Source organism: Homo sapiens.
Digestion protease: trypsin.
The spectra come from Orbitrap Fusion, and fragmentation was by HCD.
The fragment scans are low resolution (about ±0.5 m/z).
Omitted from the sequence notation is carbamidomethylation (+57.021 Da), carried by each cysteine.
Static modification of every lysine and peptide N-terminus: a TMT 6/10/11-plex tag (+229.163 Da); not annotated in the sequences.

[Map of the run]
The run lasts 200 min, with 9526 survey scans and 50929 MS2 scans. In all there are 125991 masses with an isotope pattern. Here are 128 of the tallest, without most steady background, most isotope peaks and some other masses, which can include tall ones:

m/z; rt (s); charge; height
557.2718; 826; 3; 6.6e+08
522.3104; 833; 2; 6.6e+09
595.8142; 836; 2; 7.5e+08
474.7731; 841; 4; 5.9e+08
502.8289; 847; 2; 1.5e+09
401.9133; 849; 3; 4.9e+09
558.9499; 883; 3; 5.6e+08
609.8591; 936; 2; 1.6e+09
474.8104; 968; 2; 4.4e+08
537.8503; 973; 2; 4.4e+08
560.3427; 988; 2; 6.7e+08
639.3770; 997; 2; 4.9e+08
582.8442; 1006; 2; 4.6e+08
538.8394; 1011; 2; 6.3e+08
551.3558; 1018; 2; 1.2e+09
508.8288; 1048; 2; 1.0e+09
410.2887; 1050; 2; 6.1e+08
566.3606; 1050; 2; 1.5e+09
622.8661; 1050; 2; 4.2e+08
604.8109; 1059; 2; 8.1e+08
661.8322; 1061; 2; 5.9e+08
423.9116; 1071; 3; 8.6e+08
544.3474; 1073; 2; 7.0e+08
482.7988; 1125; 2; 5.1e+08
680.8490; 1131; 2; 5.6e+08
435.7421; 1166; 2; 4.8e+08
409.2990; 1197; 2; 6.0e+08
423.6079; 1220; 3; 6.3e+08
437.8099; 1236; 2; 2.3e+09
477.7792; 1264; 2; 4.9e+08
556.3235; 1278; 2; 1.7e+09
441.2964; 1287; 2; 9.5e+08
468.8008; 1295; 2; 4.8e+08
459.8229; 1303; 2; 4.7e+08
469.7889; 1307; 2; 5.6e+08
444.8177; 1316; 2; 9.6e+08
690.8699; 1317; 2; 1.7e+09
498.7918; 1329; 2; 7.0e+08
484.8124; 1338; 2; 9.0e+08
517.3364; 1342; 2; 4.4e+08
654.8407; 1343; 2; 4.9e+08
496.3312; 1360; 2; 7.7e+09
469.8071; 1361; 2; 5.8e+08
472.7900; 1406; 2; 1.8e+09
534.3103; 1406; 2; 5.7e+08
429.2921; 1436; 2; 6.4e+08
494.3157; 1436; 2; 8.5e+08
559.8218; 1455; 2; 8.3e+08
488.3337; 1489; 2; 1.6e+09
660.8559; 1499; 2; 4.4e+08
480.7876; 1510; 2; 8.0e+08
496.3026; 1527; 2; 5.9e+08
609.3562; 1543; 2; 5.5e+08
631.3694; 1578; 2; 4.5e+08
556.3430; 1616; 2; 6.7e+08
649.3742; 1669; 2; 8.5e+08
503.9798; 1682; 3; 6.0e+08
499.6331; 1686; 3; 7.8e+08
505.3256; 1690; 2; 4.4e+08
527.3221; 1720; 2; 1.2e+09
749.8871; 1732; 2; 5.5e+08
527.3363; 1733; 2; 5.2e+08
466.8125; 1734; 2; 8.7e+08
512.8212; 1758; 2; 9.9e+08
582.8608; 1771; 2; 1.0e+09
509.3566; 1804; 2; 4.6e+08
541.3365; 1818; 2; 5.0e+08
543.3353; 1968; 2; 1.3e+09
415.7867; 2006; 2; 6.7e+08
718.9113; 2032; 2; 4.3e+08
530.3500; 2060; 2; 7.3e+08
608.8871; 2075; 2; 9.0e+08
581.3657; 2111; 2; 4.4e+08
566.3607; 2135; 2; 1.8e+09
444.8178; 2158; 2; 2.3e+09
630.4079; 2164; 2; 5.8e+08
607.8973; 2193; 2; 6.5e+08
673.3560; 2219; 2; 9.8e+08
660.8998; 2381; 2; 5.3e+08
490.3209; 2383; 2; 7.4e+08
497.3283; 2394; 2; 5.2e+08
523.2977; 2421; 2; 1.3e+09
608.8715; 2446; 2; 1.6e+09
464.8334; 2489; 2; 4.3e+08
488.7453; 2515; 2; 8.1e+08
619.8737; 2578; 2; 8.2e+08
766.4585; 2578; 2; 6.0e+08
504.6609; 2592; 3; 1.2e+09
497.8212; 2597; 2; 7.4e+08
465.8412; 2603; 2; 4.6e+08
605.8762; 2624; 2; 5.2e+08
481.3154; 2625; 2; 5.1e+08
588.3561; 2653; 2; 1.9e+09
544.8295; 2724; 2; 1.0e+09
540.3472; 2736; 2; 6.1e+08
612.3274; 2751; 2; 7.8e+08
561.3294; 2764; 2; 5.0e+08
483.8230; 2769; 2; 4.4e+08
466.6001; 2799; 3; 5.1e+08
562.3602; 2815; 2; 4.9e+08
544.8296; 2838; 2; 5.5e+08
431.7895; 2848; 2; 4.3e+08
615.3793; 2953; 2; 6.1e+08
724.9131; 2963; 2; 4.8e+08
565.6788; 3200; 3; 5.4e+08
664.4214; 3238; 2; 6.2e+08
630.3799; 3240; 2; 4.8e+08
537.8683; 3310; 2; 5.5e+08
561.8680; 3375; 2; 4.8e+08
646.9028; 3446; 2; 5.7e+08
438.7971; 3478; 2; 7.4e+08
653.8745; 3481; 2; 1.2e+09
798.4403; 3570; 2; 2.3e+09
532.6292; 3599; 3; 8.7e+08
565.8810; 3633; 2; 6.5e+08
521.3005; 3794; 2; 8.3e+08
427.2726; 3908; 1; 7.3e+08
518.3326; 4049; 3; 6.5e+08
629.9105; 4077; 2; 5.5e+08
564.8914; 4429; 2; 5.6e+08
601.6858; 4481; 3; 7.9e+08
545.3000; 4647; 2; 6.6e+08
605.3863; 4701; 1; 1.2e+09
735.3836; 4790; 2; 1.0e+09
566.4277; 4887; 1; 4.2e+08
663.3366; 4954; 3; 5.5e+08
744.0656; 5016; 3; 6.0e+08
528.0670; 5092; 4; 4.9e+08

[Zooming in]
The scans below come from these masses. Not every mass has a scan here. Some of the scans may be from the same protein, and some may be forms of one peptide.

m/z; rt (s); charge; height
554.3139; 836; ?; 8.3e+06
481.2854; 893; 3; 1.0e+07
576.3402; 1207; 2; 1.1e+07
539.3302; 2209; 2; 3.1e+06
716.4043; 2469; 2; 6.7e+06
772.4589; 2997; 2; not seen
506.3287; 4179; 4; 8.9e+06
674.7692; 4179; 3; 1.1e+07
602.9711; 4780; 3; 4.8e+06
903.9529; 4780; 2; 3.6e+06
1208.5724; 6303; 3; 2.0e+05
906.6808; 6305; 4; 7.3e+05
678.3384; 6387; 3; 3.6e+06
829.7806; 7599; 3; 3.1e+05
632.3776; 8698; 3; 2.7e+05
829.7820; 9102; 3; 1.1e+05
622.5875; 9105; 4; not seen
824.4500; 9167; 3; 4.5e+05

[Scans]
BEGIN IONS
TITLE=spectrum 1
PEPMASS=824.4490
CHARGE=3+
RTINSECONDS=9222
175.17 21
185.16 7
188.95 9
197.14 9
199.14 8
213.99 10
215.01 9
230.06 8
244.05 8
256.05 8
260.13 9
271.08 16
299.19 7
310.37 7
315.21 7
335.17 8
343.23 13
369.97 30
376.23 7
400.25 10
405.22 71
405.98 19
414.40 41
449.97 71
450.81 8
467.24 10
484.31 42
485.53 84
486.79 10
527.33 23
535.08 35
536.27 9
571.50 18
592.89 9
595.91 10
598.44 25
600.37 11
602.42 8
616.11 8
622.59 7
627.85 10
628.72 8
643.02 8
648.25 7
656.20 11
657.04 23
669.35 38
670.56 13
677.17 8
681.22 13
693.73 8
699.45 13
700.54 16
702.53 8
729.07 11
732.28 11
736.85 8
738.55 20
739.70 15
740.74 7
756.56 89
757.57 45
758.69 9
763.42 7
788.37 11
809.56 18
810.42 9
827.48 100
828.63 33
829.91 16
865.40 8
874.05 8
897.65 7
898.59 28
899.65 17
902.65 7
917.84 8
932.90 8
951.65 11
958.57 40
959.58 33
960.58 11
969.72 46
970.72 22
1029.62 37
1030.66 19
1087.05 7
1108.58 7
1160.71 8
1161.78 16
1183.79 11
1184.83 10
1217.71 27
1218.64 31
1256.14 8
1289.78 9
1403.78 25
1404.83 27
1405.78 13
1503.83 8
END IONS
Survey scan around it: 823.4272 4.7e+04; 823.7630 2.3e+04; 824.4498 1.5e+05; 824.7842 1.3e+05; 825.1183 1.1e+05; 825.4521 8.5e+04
Annotation:
m/z 827.48: y8 or b7
m/z 756.56: y7 or b6
m/z 485.53: b9^2+
m/z 449.97: b8^2+
m/z 969.72: b9
m/z 484.31: y4
m/z 414.40: b2
m/z 958.57: y9
m/z 669.35: b5
m/z 1029.62: y10
m/z 535.08: b10^2+
m/z 898.59: b8
m/z 1217.71: y12
m/z 1404.83: y14 isotope
m/z 598.44: b4
m/z 1403.78: y14
m/z 527.33: b3
m/z 970.72: b9 isotope
m/z 175.17: y1
m/z 738.55: b6-H2O or y7-H2O
m/z 1030.66: y10 isotope
m/z 571.50: y5
m/z 809.56: b7-H2O or y8-H2O
m/z 899.65: b8 isotope
m/z 699.45: y6
m/z 343.23: b1
m/z 1183.79: b11
m/z 627.85: b12^2+
m/z 1184.83: b11 isotope
m/z 702.53: y14^2+
m/z 1160.71: y11
m/z 315.21: a1
Plausible peptides:
- LALAASAAAVDAGMAMAGQSPVLR - very high, 99%

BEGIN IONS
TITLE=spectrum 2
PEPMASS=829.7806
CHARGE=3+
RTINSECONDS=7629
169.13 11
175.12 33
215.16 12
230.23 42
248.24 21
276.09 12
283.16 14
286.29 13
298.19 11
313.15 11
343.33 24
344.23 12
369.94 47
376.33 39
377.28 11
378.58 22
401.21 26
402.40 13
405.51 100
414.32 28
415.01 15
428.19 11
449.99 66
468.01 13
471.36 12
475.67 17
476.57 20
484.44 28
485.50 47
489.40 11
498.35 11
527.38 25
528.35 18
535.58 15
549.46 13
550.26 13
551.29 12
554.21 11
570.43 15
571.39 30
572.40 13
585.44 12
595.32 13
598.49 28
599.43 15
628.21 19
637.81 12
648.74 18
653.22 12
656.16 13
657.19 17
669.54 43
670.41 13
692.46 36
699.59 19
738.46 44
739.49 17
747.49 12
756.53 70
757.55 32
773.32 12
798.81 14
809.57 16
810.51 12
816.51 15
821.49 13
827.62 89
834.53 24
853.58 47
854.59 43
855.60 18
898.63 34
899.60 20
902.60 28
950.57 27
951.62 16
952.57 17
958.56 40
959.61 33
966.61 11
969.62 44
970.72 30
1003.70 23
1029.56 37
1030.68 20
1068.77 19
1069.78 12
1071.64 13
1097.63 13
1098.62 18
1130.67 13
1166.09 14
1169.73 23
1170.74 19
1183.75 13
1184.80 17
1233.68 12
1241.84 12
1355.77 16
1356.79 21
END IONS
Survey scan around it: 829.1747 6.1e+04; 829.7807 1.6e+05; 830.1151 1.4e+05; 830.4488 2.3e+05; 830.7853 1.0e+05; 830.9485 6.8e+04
Compared with scan 1, the neutral mass is about 15.99 Da heavier. Shared peaks include that scan's b11, b12^2+, y1, y4, y5, y6, y9 and y10. Moved by the same mass: scan 1's y12 to 1233.68.
Annotation:
m/z 827.62: b7 or y8
m/z 756.53: y7 or b6
m/z 449.99: b8^2+
m/z 485.50: b9^2+
m/z 738.46: y7-H2O or b6-H2O
m/z 969.62: b9
m/z 669.54: b5
m/z 958.56: y9
m/z 1029.56: y10
m/z 898.63: b8
m/z 175.12: y1
m/z 970.72: b9 isotope
m/z 571.39: y5
m/z 598.49: b4
m/z 484.44: y4
m/z 414.32: b2
m/z 527.38: b3
m/z 343.33: b1
m/z 1030.68: y10 isotope
m/z 899.60: b8 isotope
m/z 699.59: y6
m/z 628.21: b12^2+
m/z 1068.77: b10
m/z 809.57: b7-H2O or y8-H2O
m/z 1183.75: b11
m/z 572.40: y5 isotope
m/z 286.29: y5^2+
m/z 670.41: b5 isotope
m/z 653.22: y13^2+
m/z 1069.78: b10 isotope
m/z 1233.68: y12
Plausible peptides:
- LALAASAAAVDAGM[+15.9949]AMAGQSPVLR - high, 95%

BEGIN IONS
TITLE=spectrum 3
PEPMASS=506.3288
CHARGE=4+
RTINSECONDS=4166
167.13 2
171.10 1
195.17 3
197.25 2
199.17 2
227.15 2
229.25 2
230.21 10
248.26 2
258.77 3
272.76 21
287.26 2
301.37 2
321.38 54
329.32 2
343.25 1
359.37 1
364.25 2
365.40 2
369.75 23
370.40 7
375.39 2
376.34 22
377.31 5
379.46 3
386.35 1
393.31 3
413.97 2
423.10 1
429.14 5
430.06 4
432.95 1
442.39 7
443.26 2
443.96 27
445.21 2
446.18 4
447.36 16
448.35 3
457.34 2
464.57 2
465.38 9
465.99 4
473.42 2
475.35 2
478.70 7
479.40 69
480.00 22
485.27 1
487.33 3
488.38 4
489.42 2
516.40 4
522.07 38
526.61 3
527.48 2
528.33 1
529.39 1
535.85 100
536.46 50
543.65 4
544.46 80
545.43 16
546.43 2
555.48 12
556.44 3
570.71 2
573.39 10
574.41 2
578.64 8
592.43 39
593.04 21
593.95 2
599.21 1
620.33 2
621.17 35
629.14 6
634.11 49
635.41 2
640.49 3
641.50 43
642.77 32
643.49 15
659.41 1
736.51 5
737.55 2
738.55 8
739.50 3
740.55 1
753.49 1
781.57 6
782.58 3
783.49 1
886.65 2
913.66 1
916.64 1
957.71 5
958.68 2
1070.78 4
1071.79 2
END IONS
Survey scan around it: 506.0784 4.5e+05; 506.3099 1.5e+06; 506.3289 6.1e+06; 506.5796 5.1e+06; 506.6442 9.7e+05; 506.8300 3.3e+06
Annotation:
m/z 535.85: b6^2+
m/z 544.46: y3
m/z 479.40: b5^2+
m/z 321.38: y4^2+
m/z 641.50: y4
m/z 592.43: b7^2+
m/z 642.77: b8^2+
m/z 443.96: b4^2+
m/z 369.75: y5^2+
m/z 376.34: y1
m/z 272.76: y3^2+
m/z 447.36: y2
m/z 545.43: y3 isotope
m/z 738.55: y5
m/z 377.31: y1 isotope
m/z 957.71: b5
m/z 1070.78: b6
m/z 448.35: y2 isotope
m/z 886.65: b4
m/z 1071.79: b6 isotope
m/z 287.26: b1
m/z 958.68: b5 isotope
Plausible peptides:
- GKLEAIITPPPAK - very high, 99%

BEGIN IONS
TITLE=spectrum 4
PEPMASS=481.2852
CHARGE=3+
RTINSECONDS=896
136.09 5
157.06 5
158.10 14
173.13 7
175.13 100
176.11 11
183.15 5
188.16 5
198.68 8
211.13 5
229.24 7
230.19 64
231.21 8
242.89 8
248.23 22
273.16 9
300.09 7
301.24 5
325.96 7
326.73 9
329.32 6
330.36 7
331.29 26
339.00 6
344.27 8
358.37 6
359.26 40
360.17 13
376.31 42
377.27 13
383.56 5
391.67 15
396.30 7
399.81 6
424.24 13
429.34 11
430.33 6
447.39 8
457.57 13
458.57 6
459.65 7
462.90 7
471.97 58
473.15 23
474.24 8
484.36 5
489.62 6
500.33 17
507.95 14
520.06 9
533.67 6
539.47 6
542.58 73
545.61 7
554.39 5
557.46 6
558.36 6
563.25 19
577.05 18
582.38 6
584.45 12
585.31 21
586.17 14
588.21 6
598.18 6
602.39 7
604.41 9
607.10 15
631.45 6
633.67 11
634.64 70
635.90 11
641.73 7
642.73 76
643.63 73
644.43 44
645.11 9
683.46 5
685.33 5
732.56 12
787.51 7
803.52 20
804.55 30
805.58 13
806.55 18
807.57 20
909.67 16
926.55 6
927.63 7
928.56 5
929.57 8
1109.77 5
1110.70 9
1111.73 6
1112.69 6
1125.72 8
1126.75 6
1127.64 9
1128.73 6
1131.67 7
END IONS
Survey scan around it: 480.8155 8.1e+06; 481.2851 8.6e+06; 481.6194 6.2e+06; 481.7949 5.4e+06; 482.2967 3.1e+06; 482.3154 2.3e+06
Annotation:
m/z 175.13: y1
m/z 542.58: y7^2+
m/z 634.64: b7^2+
m/z 471.97: b4^2+
m/z 359.26: b1
m/z 331.29: a1
m/z 585.31: b3
m/z 577.05: b6^2+
m/z 500.33: y4
m/z 158.10: y1-NH3
m/z 360.17: b1 isotope
m/z 429.34: y5^2+
m/z 273.16: y2-NH3
Plausible peptides:
- EPEKPIDR - very high, 98%

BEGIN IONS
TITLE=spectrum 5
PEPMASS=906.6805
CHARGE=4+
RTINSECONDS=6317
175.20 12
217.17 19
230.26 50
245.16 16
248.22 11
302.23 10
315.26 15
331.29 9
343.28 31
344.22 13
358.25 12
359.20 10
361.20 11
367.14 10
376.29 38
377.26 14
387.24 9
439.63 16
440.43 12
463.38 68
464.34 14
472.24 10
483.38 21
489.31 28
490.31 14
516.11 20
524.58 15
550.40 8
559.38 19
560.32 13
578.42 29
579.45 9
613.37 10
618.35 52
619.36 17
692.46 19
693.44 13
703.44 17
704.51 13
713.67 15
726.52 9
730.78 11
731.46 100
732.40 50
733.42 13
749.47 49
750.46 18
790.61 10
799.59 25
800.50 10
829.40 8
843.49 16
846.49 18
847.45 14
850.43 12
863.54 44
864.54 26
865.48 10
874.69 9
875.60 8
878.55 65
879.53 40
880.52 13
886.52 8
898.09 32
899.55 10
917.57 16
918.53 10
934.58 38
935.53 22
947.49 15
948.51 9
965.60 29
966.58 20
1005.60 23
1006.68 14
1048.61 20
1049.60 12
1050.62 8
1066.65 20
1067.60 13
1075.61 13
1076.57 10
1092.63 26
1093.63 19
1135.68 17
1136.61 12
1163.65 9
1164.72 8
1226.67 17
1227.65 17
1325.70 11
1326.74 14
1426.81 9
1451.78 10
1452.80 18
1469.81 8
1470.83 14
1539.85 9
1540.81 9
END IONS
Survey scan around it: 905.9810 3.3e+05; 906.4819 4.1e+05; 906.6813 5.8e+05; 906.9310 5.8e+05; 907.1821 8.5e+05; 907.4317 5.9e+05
Annotation:
m/z 731.46: b5
m/z 463.38: y2
m/z 878.55: b6
m/z 618.35: b4
m/z 732.40: b5 isotope
m/z 749.47: y5
m/z 863.54: y6
m/z 879.53: b6 isotope
m/z 376.29: y1
m/z 934.58: y7
m/z 578.42: y3
m/z 965.60: b7 or y17^2+
m/z 489.31: b3
m/z 1092.63: y9
m/z 864.54: y6 isotope
m/z 1005.60: y8
m/z 935.53: y7 isotope
m/z 1048.61: b8-H2O
m/z 1066.65: b8
m/z 1093.63: y9 isotope
m/z 692.46: y4
m/z 750.46: y5 isotope
m/z 846.49: y6-NH3
m/z 619.36: b4 isotope
m/z 703.44: a5
m/z 1226.67: b9
m/z 917.57: y7-NH3
m/z 464.34: y2 isotope
m/z 1006.68: y8 isotope
m/z 1067.60: b8 isotope
m/z 1075.61: y9-NH3
m/z 1049.60: b8-H2O isotope
m/z 1325.70: b10
m/z 918.53: y7-NH3 isotope
m/z 1076.57: y9-NH3 isotope
m/z 1451.78: y13
m/z 726.52: y13^2+
m/z 579.45: y3 isotope
m/z 1163.65: y10
m/z 1426.81: b11
m/z 1164.72: y10 isotope
Plausible peptides:
- GSDELFSTCVTNGPFIMSSNSASAANGNDSK - very high, 99%

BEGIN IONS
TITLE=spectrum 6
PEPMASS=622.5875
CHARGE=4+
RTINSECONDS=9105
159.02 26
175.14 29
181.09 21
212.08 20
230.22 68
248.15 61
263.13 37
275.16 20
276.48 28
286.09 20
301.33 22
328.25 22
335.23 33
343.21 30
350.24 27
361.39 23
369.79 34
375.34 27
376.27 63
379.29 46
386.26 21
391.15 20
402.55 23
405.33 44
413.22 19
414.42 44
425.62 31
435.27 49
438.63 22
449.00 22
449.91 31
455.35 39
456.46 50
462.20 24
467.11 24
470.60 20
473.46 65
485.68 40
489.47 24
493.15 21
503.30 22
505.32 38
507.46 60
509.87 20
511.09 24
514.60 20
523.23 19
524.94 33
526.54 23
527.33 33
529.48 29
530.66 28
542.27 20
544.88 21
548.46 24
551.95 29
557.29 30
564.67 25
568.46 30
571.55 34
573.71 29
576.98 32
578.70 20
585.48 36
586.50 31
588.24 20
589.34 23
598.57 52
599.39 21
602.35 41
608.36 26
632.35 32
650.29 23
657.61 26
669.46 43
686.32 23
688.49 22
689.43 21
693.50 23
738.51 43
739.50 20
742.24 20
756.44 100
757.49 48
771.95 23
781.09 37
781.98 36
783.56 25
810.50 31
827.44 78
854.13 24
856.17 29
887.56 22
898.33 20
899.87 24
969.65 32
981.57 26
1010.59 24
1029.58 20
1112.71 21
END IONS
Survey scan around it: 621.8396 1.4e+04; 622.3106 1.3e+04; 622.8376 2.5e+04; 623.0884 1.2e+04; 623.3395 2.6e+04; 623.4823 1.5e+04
Same neutral mass as scan 2, at another charge, but 25 min later. A modification may sit on another residue here, which would move the fragments between the two sites. Recurring here: scan 2's b1, b3, b4, b5, b9, y1 and y5.
Annotation:
m/z 756.44: y7 or b6
m/z 827.44: y8 or b7
m/z 598.57: b4
m/z 414.42: b2 or y8^2+
m/z 669.46: b5
m/z 571.55: y5
m/z 527.33: b3
m/z 969.65: b9
m/z 343.21: b1
m/z 175.14: y1
m/z 599.39: b4 isotope
m/z 386.26: a2
Plausible peptides:
- LALAASAAAVDAGMAM[+15.9949]AGQSPVLR - low, 55%
- LALAASAAAVDAGM[+15.9949]AMAGQSPVLR - low, 45%

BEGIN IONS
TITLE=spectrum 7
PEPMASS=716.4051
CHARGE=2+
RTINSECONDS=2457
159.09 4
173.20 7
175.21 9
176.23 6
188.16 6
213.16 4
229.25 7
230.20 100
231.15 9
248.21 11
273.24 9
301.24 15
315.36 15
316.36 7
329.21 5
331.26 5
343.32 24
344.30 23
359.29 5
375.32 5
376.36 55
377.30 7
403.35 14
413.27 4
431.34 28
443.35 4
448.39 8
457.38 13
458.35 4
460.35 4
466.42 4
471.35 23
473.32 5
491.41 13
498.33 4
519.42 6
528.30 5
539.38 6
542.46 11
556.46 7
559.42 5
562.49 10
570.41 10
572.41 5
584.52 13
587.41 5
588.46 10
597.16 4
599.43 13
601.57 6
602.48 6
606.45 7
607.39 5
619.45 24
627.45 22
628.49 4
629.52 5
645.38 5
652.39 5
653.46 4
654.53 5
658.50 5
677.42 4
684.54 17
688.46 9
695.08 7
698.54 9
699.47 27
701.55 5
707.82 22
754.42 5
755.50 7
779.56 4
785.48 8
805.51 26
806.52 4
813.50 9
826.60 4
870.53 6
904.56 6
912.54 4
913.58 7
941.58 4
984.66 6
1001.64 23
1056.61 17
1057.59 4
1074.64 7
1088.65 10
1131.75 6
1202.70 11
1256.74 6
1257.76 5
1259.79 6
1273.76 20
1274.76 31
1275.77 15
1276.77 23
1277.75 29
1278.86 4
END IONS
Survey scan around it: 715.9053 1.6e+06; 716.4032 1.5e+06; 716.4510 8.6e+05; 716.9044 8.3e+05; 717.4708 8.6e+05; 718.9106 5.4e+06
Annotation:
m/z 376.36: y1
m/z 431.34: b2
m/z 805.51: y5
m/z 619.45: y4
m/z 344.30: b1
m/z 1001.64: y7
m/z 627.45: b4
m/z 1056.61: b8
m/z 301.24: y4-H2O^2+
m/z 403.35: a2
m/z 599.43: a4
m/z 491.41: y2
m/z 1088.65: y8
m/z 562.49: y3
m/z 813.50: b5
m/z 785.48: a5
m/z 913.58: a7
m/z 377.30: y1 isotope
m/z 984.66: y7-NH3
m/z 870.53: b6
m/z 904.56: y6
m/z 473.32: y2-H2O
m/z 359.29: y1-NH3
m/z 528.30: b3
m/z 159.09: immonium W
m/z 1057.59: b8 isotope
m/z 413.27: b2-H2O
m/z 628.49: b4 isotope
m/z 806.52: y5 isotope
m/z 941.58: b7
Plausible peptides:
- NSPVWGADK - very high, 99%

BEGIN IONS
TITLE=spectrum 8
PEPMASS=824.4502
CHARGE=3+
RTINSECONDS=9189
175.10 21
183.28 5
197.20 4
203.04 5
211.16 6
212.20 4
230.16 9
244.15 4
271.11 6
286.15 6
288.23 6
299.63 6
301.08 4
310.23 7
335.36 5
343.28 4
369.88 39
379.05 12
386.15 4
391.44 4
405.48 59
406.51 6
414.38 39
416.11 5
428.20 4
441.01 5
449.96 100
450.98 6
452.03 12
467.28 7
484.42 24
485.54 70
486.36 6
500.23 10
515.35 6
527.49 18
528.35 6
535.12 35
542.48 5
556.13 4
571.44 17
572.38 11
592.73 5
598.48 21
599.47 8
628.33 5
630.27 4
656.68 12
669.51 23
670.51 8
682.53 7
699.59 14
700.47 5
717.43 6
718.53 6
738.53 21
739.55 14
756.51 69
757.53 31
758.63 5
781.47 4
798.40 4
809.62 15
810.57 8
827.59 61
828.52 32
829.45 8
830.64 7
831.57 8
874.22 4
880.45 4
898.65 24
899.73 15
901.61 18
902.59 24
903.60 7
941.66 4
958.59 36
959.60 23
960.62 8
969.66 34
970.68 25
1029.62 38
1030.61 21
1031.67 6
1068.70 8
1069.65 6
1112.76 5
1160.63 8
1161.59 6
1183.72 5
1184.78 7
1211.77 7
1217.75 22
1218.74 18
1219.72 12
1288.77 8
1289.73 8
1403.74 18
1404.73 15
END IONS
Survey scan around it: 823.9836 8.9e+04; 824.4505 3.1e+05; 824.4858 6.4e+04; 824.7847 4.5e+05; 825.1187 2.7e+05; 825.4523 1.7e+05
The same precursor as scan 1. The peaks in common include that scan's y4, y5, y6, y9, y10, y11, y12 and y14.
Annotation:
m/z 449.96: b8^2+
m/z 485.54: b9^2+
m/z 756.51: y7 or b6
m/z 827.59: b7 or y8
m/z 414.38: b2
m/z 1029.62: y10
m/z 958.59: y9
m/z 535.12: b10^2+
m/z 969.66: b9
m/z 970.68: b9 isotope
m/z 484.42: y4
m/z 898.65: b8
m/z 959.60: y9 isotope
m/z 669.51: b5
m/z 1217.75: y12
m/z 738.53: b6-H2O or y7-H2O
m/z 175.10: y1
m/z 598.48: b4
m/z 1030.61: y10 isotope
m/z 1218.74: y12 isotope
m/z 1403.74: y14
m/z 527.49: b3
m/z 571.44: y5
m/z 1404.73: y14 isotope
m/z 899.73: b8 isotope
m/z 809.62: b7-H2O or y8-H2O
m/z 699.59: y6
m/z 656.68: b13^2+
m/z 379.05: y7^2+ or b6^2+
m/z 1160.63: y11
m/z 1288.77: y13
m/z 1289.73: y13 isotope
m/z 670.51: b5 isotope
m/z 599.47: b4 isotope
m/z 1068.70: b10
m/z 682.53: y6-NH3
m/z 288.23: y2
m/z 1161.59: y11 isotope
m/z 528.35: b3 isotope
m/z 1069.65: b10 isotope
m/z 515.35: y10^2+
m/z 700.47: y6 isotope
m/z 1183.72: b11
m/z 343.28: b1
Plausible peptides:
- LALAASAAAVDAGMAMAGQSPVLR - very high, 99%

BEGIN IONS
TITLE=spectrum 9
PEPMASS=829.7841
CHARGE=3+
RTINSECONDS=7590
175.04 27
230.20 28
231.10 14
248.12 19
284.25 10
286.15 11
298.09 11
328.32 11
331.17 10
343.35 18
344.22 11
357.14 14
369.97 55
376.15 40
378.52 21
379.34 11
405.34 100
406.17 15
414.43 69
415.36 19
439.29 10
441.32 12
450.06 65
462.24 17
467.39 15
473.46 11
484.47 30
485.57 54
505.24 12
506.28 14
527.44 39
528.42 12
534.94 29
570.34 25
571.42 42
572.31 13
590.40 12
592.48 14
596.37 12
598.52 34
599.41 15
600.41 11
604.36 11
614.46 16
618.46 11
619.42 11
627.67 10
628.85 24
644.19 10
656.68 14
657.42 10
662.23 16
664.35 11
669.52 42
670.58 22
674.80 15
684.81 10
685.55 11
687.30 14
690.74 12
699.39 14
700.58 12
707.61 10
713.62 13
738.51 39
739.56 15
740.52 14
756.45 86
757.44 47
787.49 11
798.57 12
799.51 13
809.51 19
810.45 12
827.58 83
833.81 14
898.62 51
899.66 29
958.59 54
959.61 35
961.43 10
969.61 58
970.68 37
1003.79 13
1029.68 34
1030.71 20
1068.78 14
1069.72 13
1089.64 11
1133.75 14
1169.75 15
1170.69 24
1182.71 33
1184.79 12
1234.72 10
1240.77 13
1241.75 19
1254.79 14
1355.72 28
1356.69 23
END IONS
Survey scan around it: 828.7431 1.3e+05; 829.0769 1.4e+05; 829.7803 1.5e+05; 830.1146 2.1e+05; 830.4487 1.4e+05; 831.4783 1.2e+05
Same precursor as scan 2. Recurring here: scan 2's b9, b10, y1, y4, y5, y6, y9 and y10.
Annotation:
m/z 756.45: y7
m/z 827.58: y8 or b7
m/z 414.43: b2 or y8^2+
m/z 969.61: b9
m/z 958.59: y9
m/z 898.62: b8
m/z 757.44: y7 isotope
m/z 571.42: y5
m/z 669.52: b5
m/z 527.44: b3
m/z 738.51: b6-H2O or y7-H2O
m/z 970.68: b9 isotope
m/z 959.61: y9 isotope
m/z 1029.68: y10
m/z 598.52: b4
m/z 484.47: y4
m/z 899.66: b8 isotope
m/z 175.04: y1
m/z 670.58: b5 isotope
m/z 1030.71: y10 isotope
m/z 809.51: y8-H2O or b7-H2O
m/z 343.35: b1
m/z 599.41: b4 isotope
m/z 467.39: y4-NH3
m/z 656.68: b13^2+
m/z 699.39: y6
m/z 1254.79: b12
m/z 1068.78: b10
m/z 572.31: y5 isotope
m/z 528.42: b3 isotope
Plausible peptides:
- LALAASAAAVDAGM[+15.9949]AMAGQSPVLR - high, 90%
- LALAASAAAVDAGMAM[+15.9949]AGQSPVLR - very low, 5%

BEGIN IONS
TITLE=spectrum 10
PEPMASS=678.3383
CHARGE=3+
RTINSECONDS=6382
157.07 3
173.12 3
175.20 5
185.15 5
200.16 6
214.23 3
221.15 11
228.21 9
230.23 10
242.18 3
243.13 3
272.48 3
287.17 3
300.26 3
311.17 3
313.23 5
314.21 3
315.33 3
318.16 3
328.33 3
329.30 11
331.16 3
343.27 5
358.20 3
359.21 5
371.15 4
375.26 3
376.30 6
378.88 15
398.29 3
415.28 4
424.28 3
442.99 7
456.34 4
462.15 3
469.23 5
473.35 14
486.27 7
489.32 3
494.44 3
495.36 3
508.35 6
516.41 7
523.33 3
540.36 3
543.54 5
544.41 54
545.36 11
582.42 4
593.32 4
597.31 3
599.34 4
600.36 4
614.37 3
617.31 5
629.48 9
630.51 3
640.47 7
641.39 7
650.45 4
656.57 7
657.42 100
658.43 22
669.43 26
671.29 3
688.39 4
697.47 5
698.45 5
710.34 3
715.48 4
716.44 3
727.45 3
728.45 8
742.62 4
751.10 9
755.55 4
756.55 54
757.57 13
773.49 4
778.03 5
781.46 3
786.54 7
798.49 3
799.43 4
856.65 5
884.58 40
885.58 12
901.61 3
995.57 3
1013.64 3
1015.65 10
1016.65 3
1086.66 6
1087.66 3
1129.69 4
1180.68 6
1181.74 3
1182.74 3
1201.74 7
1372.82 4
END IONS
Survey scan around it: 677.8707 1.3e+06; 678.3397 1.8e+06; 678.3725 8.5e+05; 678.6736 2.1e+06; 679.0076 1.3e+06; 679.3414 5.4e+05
Annotation:
m/z 657.42: b4
m/z 544.41: b3
m/z 756.55: b5
m/z 884.58: b6
m/z 658.43: b4 isotope
m/z 378.88: b5^2+
m/z 473.35: b2
m/z 757.57: b5 isotope
m/z 885.58: b6 isotope
m/z 545.36: b3 isotope
m/z 329.30: b4^2+
m/z 221.15: y2
m/z 1015.65: b7
m/z 751.10: b12^2+
m/z 629.48: a4
m/z 640.47: b4-NH3
m/z 1201.74: b9
m/z 1086.66: b8
m/z 359.21: b1
m/z 456.34: b2-NH3
m/z 1372.82: b11
m/z 1087.66: b8 isotope
m/z 1016.65: b7 isotope
Plausible peptides:
- ENALVQMADGNQAQLAM - very high, 99%

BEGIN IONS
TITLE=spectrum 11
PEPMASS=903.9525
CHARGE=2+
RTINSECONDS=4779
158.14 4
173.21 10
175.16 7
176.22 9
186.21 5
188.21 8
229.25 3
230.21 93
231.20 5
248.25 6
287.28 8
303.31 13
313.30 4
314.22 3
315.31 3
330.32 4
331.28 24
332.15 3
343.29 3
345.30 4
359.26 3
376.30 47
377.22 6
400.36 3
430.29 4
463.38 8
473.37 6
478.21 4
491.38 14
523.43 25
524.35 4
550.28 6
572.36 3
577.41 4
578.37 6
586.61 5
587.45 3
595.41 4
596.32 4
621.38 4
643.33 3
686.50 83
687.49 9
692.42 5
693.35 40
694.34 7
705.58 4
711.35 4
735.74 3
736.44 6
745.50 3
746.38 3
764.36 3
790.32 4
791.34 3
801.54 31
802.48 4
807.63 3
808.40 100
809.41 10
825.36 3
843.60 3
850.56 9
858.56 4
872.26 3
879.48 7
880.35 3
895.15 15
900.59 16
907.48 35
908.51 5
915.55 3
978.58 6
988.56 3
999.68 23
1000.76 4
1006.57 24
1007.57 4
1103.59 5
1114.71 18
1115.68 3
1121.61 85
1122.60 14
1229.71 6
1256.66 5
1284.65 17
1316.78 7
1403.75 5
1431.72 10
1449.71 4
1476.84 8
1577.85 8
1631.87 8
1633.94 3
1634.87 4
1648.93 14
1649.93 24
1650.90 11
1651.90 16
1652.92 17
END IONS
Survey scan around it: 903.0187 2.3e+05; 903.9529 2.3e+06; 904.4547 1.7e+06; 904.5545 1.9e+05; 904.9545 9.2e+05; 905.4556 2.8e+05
Annotation:
m/z 808.40: b5
m/z 1121.61: b8
m/z 686.50: y3
m/z 376.30: y1
m/z 693.35: b4
m/z 907.48: b6
m/z 801.54: y4
m/z 523.43: y2
m/z 331.28: b1
m/z 1006.57: b7
m/z 999.68: y6
m/z 1114.71: y7
m/z 1284.65: b9
m/z 900.59: y5
m/z 895.15: parent-H2O^2+
m/z 1122.60: b8 isotope
m/z 491.38: b2
m/z 303.31: a1
m/z 1431.72: b10
m/z 809.41: b5 isotope
m/z 687.49: y3 isotope
m/z 1476.84: y10
m/z 463.38: a2
m/z 1316.78: y9
m/z 879.48: a6
m/z 694.34: b4 isotope
m/z 473.37: b2-H2O
m/z 377.22: y1 isotope
m/z 550.28: a3
m/z 978.58: a7
m/z 1229.71: y8
m/z 578.37: b3
m/z 1103.59: b8-H2O
m/z 908.51: b6 isotope
m/z 1256.66: a9
m/z 1403.75: a10
m/z 802.48: y4 isotope
m/z 1000.76: y6 isotope
m/z 524.35: y2 isotope
m/z 1007.57: b7 isotope
m/z 790.32: b5-H2O
m/z 359.26: y1-NH3
m/z 1115.68: y7 isotope
m/z 988.56: b7-H2O
Plausible peptides:
- TCSDDVVDYFK - very high, 99%

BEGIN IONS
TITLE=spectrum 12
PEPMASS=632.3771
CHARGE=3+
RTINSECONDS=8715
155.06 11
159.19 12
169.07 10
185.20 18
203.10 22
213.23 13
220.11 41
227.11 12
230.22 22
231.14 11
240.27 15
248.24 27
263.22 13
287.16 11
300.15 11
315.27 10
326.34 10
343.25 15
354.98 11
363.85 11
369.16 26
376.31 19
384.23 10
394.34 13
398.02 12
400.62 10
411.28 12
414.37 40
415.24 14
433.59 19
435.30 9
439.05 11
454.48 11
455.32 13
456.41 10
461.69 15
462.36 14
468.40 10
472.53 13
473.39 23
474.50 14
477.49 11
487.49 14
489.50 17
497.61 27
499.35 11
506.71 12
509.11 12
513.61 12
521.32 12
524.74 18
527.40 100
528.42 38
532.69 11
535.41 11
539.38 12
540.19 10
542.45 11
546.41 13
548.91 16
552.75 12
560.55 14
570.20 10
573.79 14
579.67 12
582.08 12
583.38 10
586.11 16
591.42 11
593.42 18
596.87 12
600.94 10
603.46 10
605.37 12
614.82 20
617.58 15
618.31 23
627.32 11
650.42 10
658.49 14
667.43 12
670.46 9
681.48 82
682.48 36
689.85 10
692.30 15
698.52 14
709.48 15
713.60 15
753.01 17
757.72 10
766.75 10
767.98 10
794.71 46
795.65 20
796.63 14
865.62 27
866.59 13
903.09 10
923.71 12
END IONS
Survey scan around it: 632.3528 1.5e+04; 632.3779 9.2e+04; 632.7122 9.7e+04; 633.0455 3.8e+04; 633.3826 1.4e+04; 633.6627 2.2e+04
Annotation:
m/z 527.40: b3
m/z 681.48: b5
m/z 794.71: b6
m/z 220.11: y2
m/z 414.37: b2
m/z 528.42: b3 isotope
m/z 682.48: b5 isotope
m/z 865.62: b7
m/z 203.10: y2-NH3
m/z 795.65: b6 isotope
m/z 343.25: b1
m/z 866.59: b7 isotope
m/z 315.27: a1
Plausible peptides:
- IAIPGLAGAGNSVLLVSN - high, 85%

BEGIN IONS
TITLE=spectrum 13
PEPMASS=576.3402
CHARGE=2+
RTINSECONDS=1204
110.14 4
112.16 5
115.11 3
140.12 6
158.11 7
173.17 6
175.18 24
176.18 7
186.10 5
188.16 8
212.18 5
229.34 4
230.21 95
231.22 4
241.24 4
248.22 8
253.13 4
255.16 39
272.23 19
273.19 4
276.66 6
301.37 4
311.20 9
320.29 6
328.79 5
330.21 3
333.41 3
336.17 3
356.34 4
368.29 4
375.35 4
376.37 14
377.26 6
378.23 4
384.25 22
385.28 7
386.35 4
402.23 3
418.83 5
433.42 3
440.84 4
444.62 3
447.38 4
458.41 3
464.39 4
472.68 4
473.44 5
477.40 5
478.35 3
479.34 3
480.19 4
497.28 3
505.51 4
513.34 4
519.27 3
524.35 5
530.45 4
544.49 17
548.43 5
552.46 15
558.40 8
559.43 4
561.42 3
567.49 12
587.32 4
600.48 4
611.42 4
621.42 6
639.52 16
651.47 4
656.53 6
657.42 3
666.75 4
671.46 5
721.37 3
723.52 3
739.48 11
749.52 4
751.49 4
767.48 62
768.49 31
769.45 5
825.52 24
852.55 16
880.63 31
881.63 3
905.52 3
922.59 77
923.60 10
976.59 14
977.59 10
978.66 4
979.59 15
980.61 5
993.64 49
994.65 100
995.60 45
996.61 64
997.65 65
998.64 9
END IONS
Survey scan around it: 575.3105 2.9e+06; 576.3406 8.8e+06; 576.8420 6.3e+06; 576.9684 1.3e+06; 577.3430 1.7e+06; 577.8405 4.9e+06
Annotation:
m/z 767.48: b6
m/z 255.16: y2-NH3
m/z 880.63: b7
m/z 768.49: y7
m/z 175.18: y1
m/z 825.52: y8
m/z 384.25: b2
m/z 272.23: y2
m/z 852.55: a7
m/z 639.52: b5
m/z 552.46: b4
m/z 567.49: parent-H2O^2+
m/z 739.48: a6
m/z 158.11: y1-NH3
m/z 621.42: b5-H2O
m/z 671.46: y6
m/z 769.45: y7 isotope
m/z 356.34: a2
m/z 600.48: y5
m/z 368.29: y3-NH3
m/z 749.52: b6-H2O
m/z 513.34: y4
m/z 751.49: y7-NH3
m/z 881.63: b7 isotope
Plausible peptides:
- PGPASQLPR - very high, 99%

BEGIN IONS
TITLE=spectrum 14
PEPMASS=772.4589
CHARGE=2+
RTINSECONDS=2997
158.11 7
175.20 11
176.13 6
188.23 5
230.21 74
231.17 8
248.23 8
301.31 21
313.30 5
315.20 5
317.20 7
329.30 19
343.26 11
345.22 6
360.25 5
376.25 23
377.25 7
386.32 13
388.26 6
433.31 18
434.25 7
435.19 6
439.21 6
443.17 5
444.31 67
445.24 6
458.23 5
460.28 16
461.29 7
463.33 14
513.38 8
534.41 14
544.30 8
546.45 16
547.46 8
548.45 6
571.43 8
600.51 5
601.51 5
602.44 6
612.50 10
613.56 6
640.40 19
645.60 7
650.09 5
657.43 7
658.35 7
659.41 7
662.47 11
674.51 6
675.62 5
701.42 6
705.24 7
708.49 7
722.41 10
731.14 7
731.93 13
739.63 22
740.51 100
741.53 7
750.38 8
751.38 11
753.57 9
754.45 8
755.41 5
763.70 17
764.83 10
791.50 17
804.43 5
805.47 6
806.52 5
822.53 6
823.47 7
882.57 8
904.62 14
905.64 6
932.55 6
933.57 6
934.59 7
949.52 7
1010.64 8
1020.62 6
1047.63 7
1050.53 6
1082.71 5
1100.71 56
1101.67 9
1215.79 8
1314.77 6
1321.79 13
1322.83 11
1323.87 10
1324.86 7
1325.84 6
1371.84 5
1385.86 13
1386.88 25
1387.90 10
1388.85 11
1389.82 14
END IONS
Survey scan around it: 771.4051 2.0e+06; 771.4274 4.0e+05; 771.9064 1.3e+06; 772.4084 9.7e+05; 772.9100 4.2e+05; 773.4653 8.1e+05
Annotation:
m/z 444.31: b2
m/z 1100.71: y8
m/z 376.25: y1
m/z 301.31: a1
m/z 329.30: b1
m/z 640.40: b4
m/z 791.50: y5
m/z 763.70: parent-H2O^2+
m/z 463.33: y2
m/z 534.41: y3
m/z 904.62: y6
m/z 662.47: y4
m/z 612.50: a4
m/z 1101.67: y8 isotope
m/z 753.57: b5
m/z 1215.79: y9
m/z 1010.64: b7
m/z 882.57: b6
m/z 513.38: a3
m/z 377.25: y1 isotope
m/z 905.64: y6 isotope
m/z 445.24: b2 isotope
m/z 1082.71: y8-H2O
Plausible peptides:
- VDPVIEQASK - very high, 99%

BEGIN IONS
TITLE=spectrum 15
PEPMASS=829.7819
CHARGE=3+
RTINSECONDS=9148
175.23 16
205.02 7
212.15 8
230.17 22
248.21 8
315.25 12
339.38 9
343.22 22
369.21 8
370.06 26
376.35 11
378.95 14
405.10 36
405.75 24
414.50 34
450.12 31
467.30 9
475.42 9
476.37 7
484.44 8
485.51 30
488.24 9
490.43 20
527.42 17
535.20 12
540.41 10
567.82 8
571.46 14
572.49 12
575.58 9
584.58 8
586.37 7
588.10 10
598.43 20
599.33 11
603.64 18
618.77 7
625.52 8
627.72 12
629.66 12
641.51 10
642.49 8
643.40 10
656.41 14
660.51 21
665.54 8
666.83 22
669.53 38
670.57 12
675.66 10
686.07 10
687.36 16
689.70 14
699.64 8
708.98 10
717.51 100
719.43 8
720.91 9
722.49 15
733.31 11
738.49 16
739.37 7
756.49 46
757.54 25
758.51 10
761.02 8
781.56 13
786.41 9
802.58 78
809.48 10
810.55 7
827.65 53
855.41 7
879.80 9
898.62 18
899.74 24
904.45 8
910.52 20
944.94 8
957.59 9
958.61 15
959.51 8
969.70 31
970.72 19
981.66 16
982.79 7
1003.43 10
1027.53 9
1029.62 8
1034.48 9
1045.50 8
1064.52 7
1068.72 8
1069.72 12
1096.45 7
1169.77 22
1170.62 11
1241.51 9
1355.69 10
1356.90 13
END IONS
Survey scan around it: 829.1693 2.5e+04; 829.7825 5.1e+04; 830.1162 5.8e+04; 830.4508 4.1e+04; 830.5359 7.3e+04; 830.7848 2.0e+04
The same precursor as scan 2, but 25 min later. Recurring here: scan 2's b9, b10, y1, y4, y5, y6, y9 and y10.
Annotation:
m/z 827.65: y8 or b7
m/z 756.49: y7 or b6
m/z 669.53: b5
m/z 414.50: b2 or y8^2+
m/z 450.12: b8^2+
m/z 969.70: b9
m/z 343.22: b1
m/z 598.43: b4
m/z 970.72: b9 isotope
m/z 898.62: b8
m/z 527.42: b3
m/z 175.23: y1
m/z 738.49: y7-H2O or b6-H2O
m/z 958.61: y9
m/z 378.95: y7^2+ or b6^2+
m/z 571.46: y5
m/z 656.41: b13^2+
m/z 315.25: a1
m/z 670.57: b5 isotope
m/z 809.48: y8-H2O or b7-H2O
m/z 1068.72: b10
m/z 484.44: y4
m/z 959.51: y9 isotope
m/z 369.21: y3-H2O
m/z 699.64: y6
m/z 1029.62: y10
Plausible peptides:
- LALAASAAAVDAGM[+15.9949]AMAGQSPVLR - moderate, 70%
- LALAASAAAVDAGMAM[+15.9949]AGQSPVLR - very low, 30%

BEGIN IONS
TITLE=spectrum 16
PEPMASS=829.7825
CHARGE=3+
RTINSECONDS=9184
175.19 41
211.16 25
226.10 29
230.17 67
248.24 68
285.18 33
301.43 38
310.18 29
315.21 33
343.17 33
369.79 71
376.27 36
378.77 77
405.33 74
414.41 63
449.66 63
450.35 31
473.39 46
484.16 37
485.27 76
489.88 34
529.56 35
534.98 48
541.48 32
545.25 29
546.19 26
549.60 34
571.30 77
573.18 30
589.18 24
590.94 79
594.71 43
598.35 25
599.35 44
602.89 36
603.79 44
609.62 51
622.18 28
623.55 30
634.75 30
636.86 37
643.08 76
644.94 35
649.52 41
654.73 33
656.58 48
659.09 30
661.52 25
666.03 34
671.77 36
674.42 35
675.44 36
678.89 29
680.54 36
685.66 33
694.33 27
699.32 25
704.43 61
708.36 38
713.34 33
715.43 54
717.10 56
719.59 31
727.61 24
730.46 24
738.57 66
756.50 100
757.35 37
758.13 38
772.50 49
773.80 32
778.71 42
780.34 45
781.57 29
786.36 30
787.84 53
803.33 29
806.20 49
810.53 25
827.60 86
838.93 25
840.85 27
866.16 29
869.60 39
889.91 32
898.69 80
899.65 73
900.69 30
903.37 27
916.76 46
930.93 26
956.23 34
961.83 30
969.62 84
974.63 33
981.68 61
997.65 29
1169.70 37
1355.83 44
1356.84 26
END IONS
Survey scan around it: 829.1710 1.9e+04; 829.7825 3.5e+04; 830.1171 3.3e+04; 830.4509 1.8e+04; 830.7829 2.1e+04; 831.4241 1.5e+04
The same precursor as scan 9, but 27 min later. A modification may sit on another residue here, which would move the fragments between the two sites. Shared peaks include that scan's b4, b8, b9, b13^2+, y1 and y5.
Annotation:
m/z 756.50: y7 or b6
m/z 827.60: b7 or y8
m/z 969.62: b9
m/z 898.69: b8
m/z 571.30: y5
m/z 414.41: b2 or y8^2+
m/z 656.58: b13^2+
m/z 175.19: y1
m/z 974.63: y9
m/z 598.35: b4
m/z 810.53: y8-NH3
m/z 589.18: y11^2+
Plausible peptides:
- LALAASAAAVDAGMAM[+15.9949]AGQSPVLR - moderate, 80%
- LALAASAAAVDAGM[+15.9949]AMAGQSPVLR - very low, 15%

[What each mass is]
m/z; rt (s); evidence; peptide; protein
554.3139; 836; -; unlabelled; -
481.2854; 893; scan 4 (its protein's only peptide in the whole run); EPEKPIDR; SAP18 (rests on one peptide)
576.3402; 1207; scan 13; PGPASQLPR; NSUN5
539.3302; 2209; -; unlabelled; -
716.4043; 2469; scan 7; NSPVWGADK; MACROH2A1
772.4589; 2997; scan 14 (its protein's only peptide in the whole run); VDPVIEQASK; TOB1 (rests on one peptide)
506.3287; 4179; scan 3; GKLEAIITPPPAK; MACROH2A1
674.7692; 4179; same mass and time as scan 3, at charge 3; GKLEAIITPPPAK; MACROH2A1
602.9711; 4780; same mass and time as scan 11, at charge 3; TCSDDVVDYFK; NSUN5
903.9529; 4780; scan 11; TCSDDVVDYFK; NSUN5
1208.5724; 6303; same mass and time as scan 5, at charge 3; GSDELFSTCVTNGPFIMSSNSASAANGNDSK; PTBP1
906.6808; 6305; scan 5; GSDELFSTCVTNGPFIMSSNSASAANGNDSK; PTBP1
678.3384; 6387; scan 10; ENALVQMADGNQAQLAM; PTBP1
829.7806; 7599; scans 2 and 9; LALAASAAAVDAGM[+15.9949]AMAGQSPVLR; PTBP1
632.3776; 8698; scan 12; IAIPGLAGAGNSVLLVSN; PTBP1
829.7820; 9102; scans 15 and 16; LALAASAAAVDAGMAM[+15.9949]AGQSPVLR (site uncertain); PTBP1
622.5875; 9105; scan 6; LALAASAAAVDAGMAM[+15.9949]AGQSPVLR (site uncertain); PTBP1
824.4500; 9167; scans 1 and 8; LALAASAAAVDAGMAMAGQSPVLR; PTBP1

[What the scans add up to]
- Scans 1, 2, 5, 6, 8, 9, 10, 12, 15 and 16: 4 peptides of Polypyrimidine tract-binding protein 1 (PTBP1, P26599). These scans cover residues 15-45, 162-185, 352-369 and 401-417 of its 557 residues.
- Scans 3 and 7: 2 peptides of Core histone macro-H2A.1 (MACROH2A1, O75367). These scans cover residues 122-134 and 274-282 of its 369 residues.
- Scans 11 and 13: 2 peptides of 28S rRNA (cytosine-C(5))-methyltransferase (NSUN5, Q96P11). These scans cover residues 128-136 and 145-155 of its 429 residues.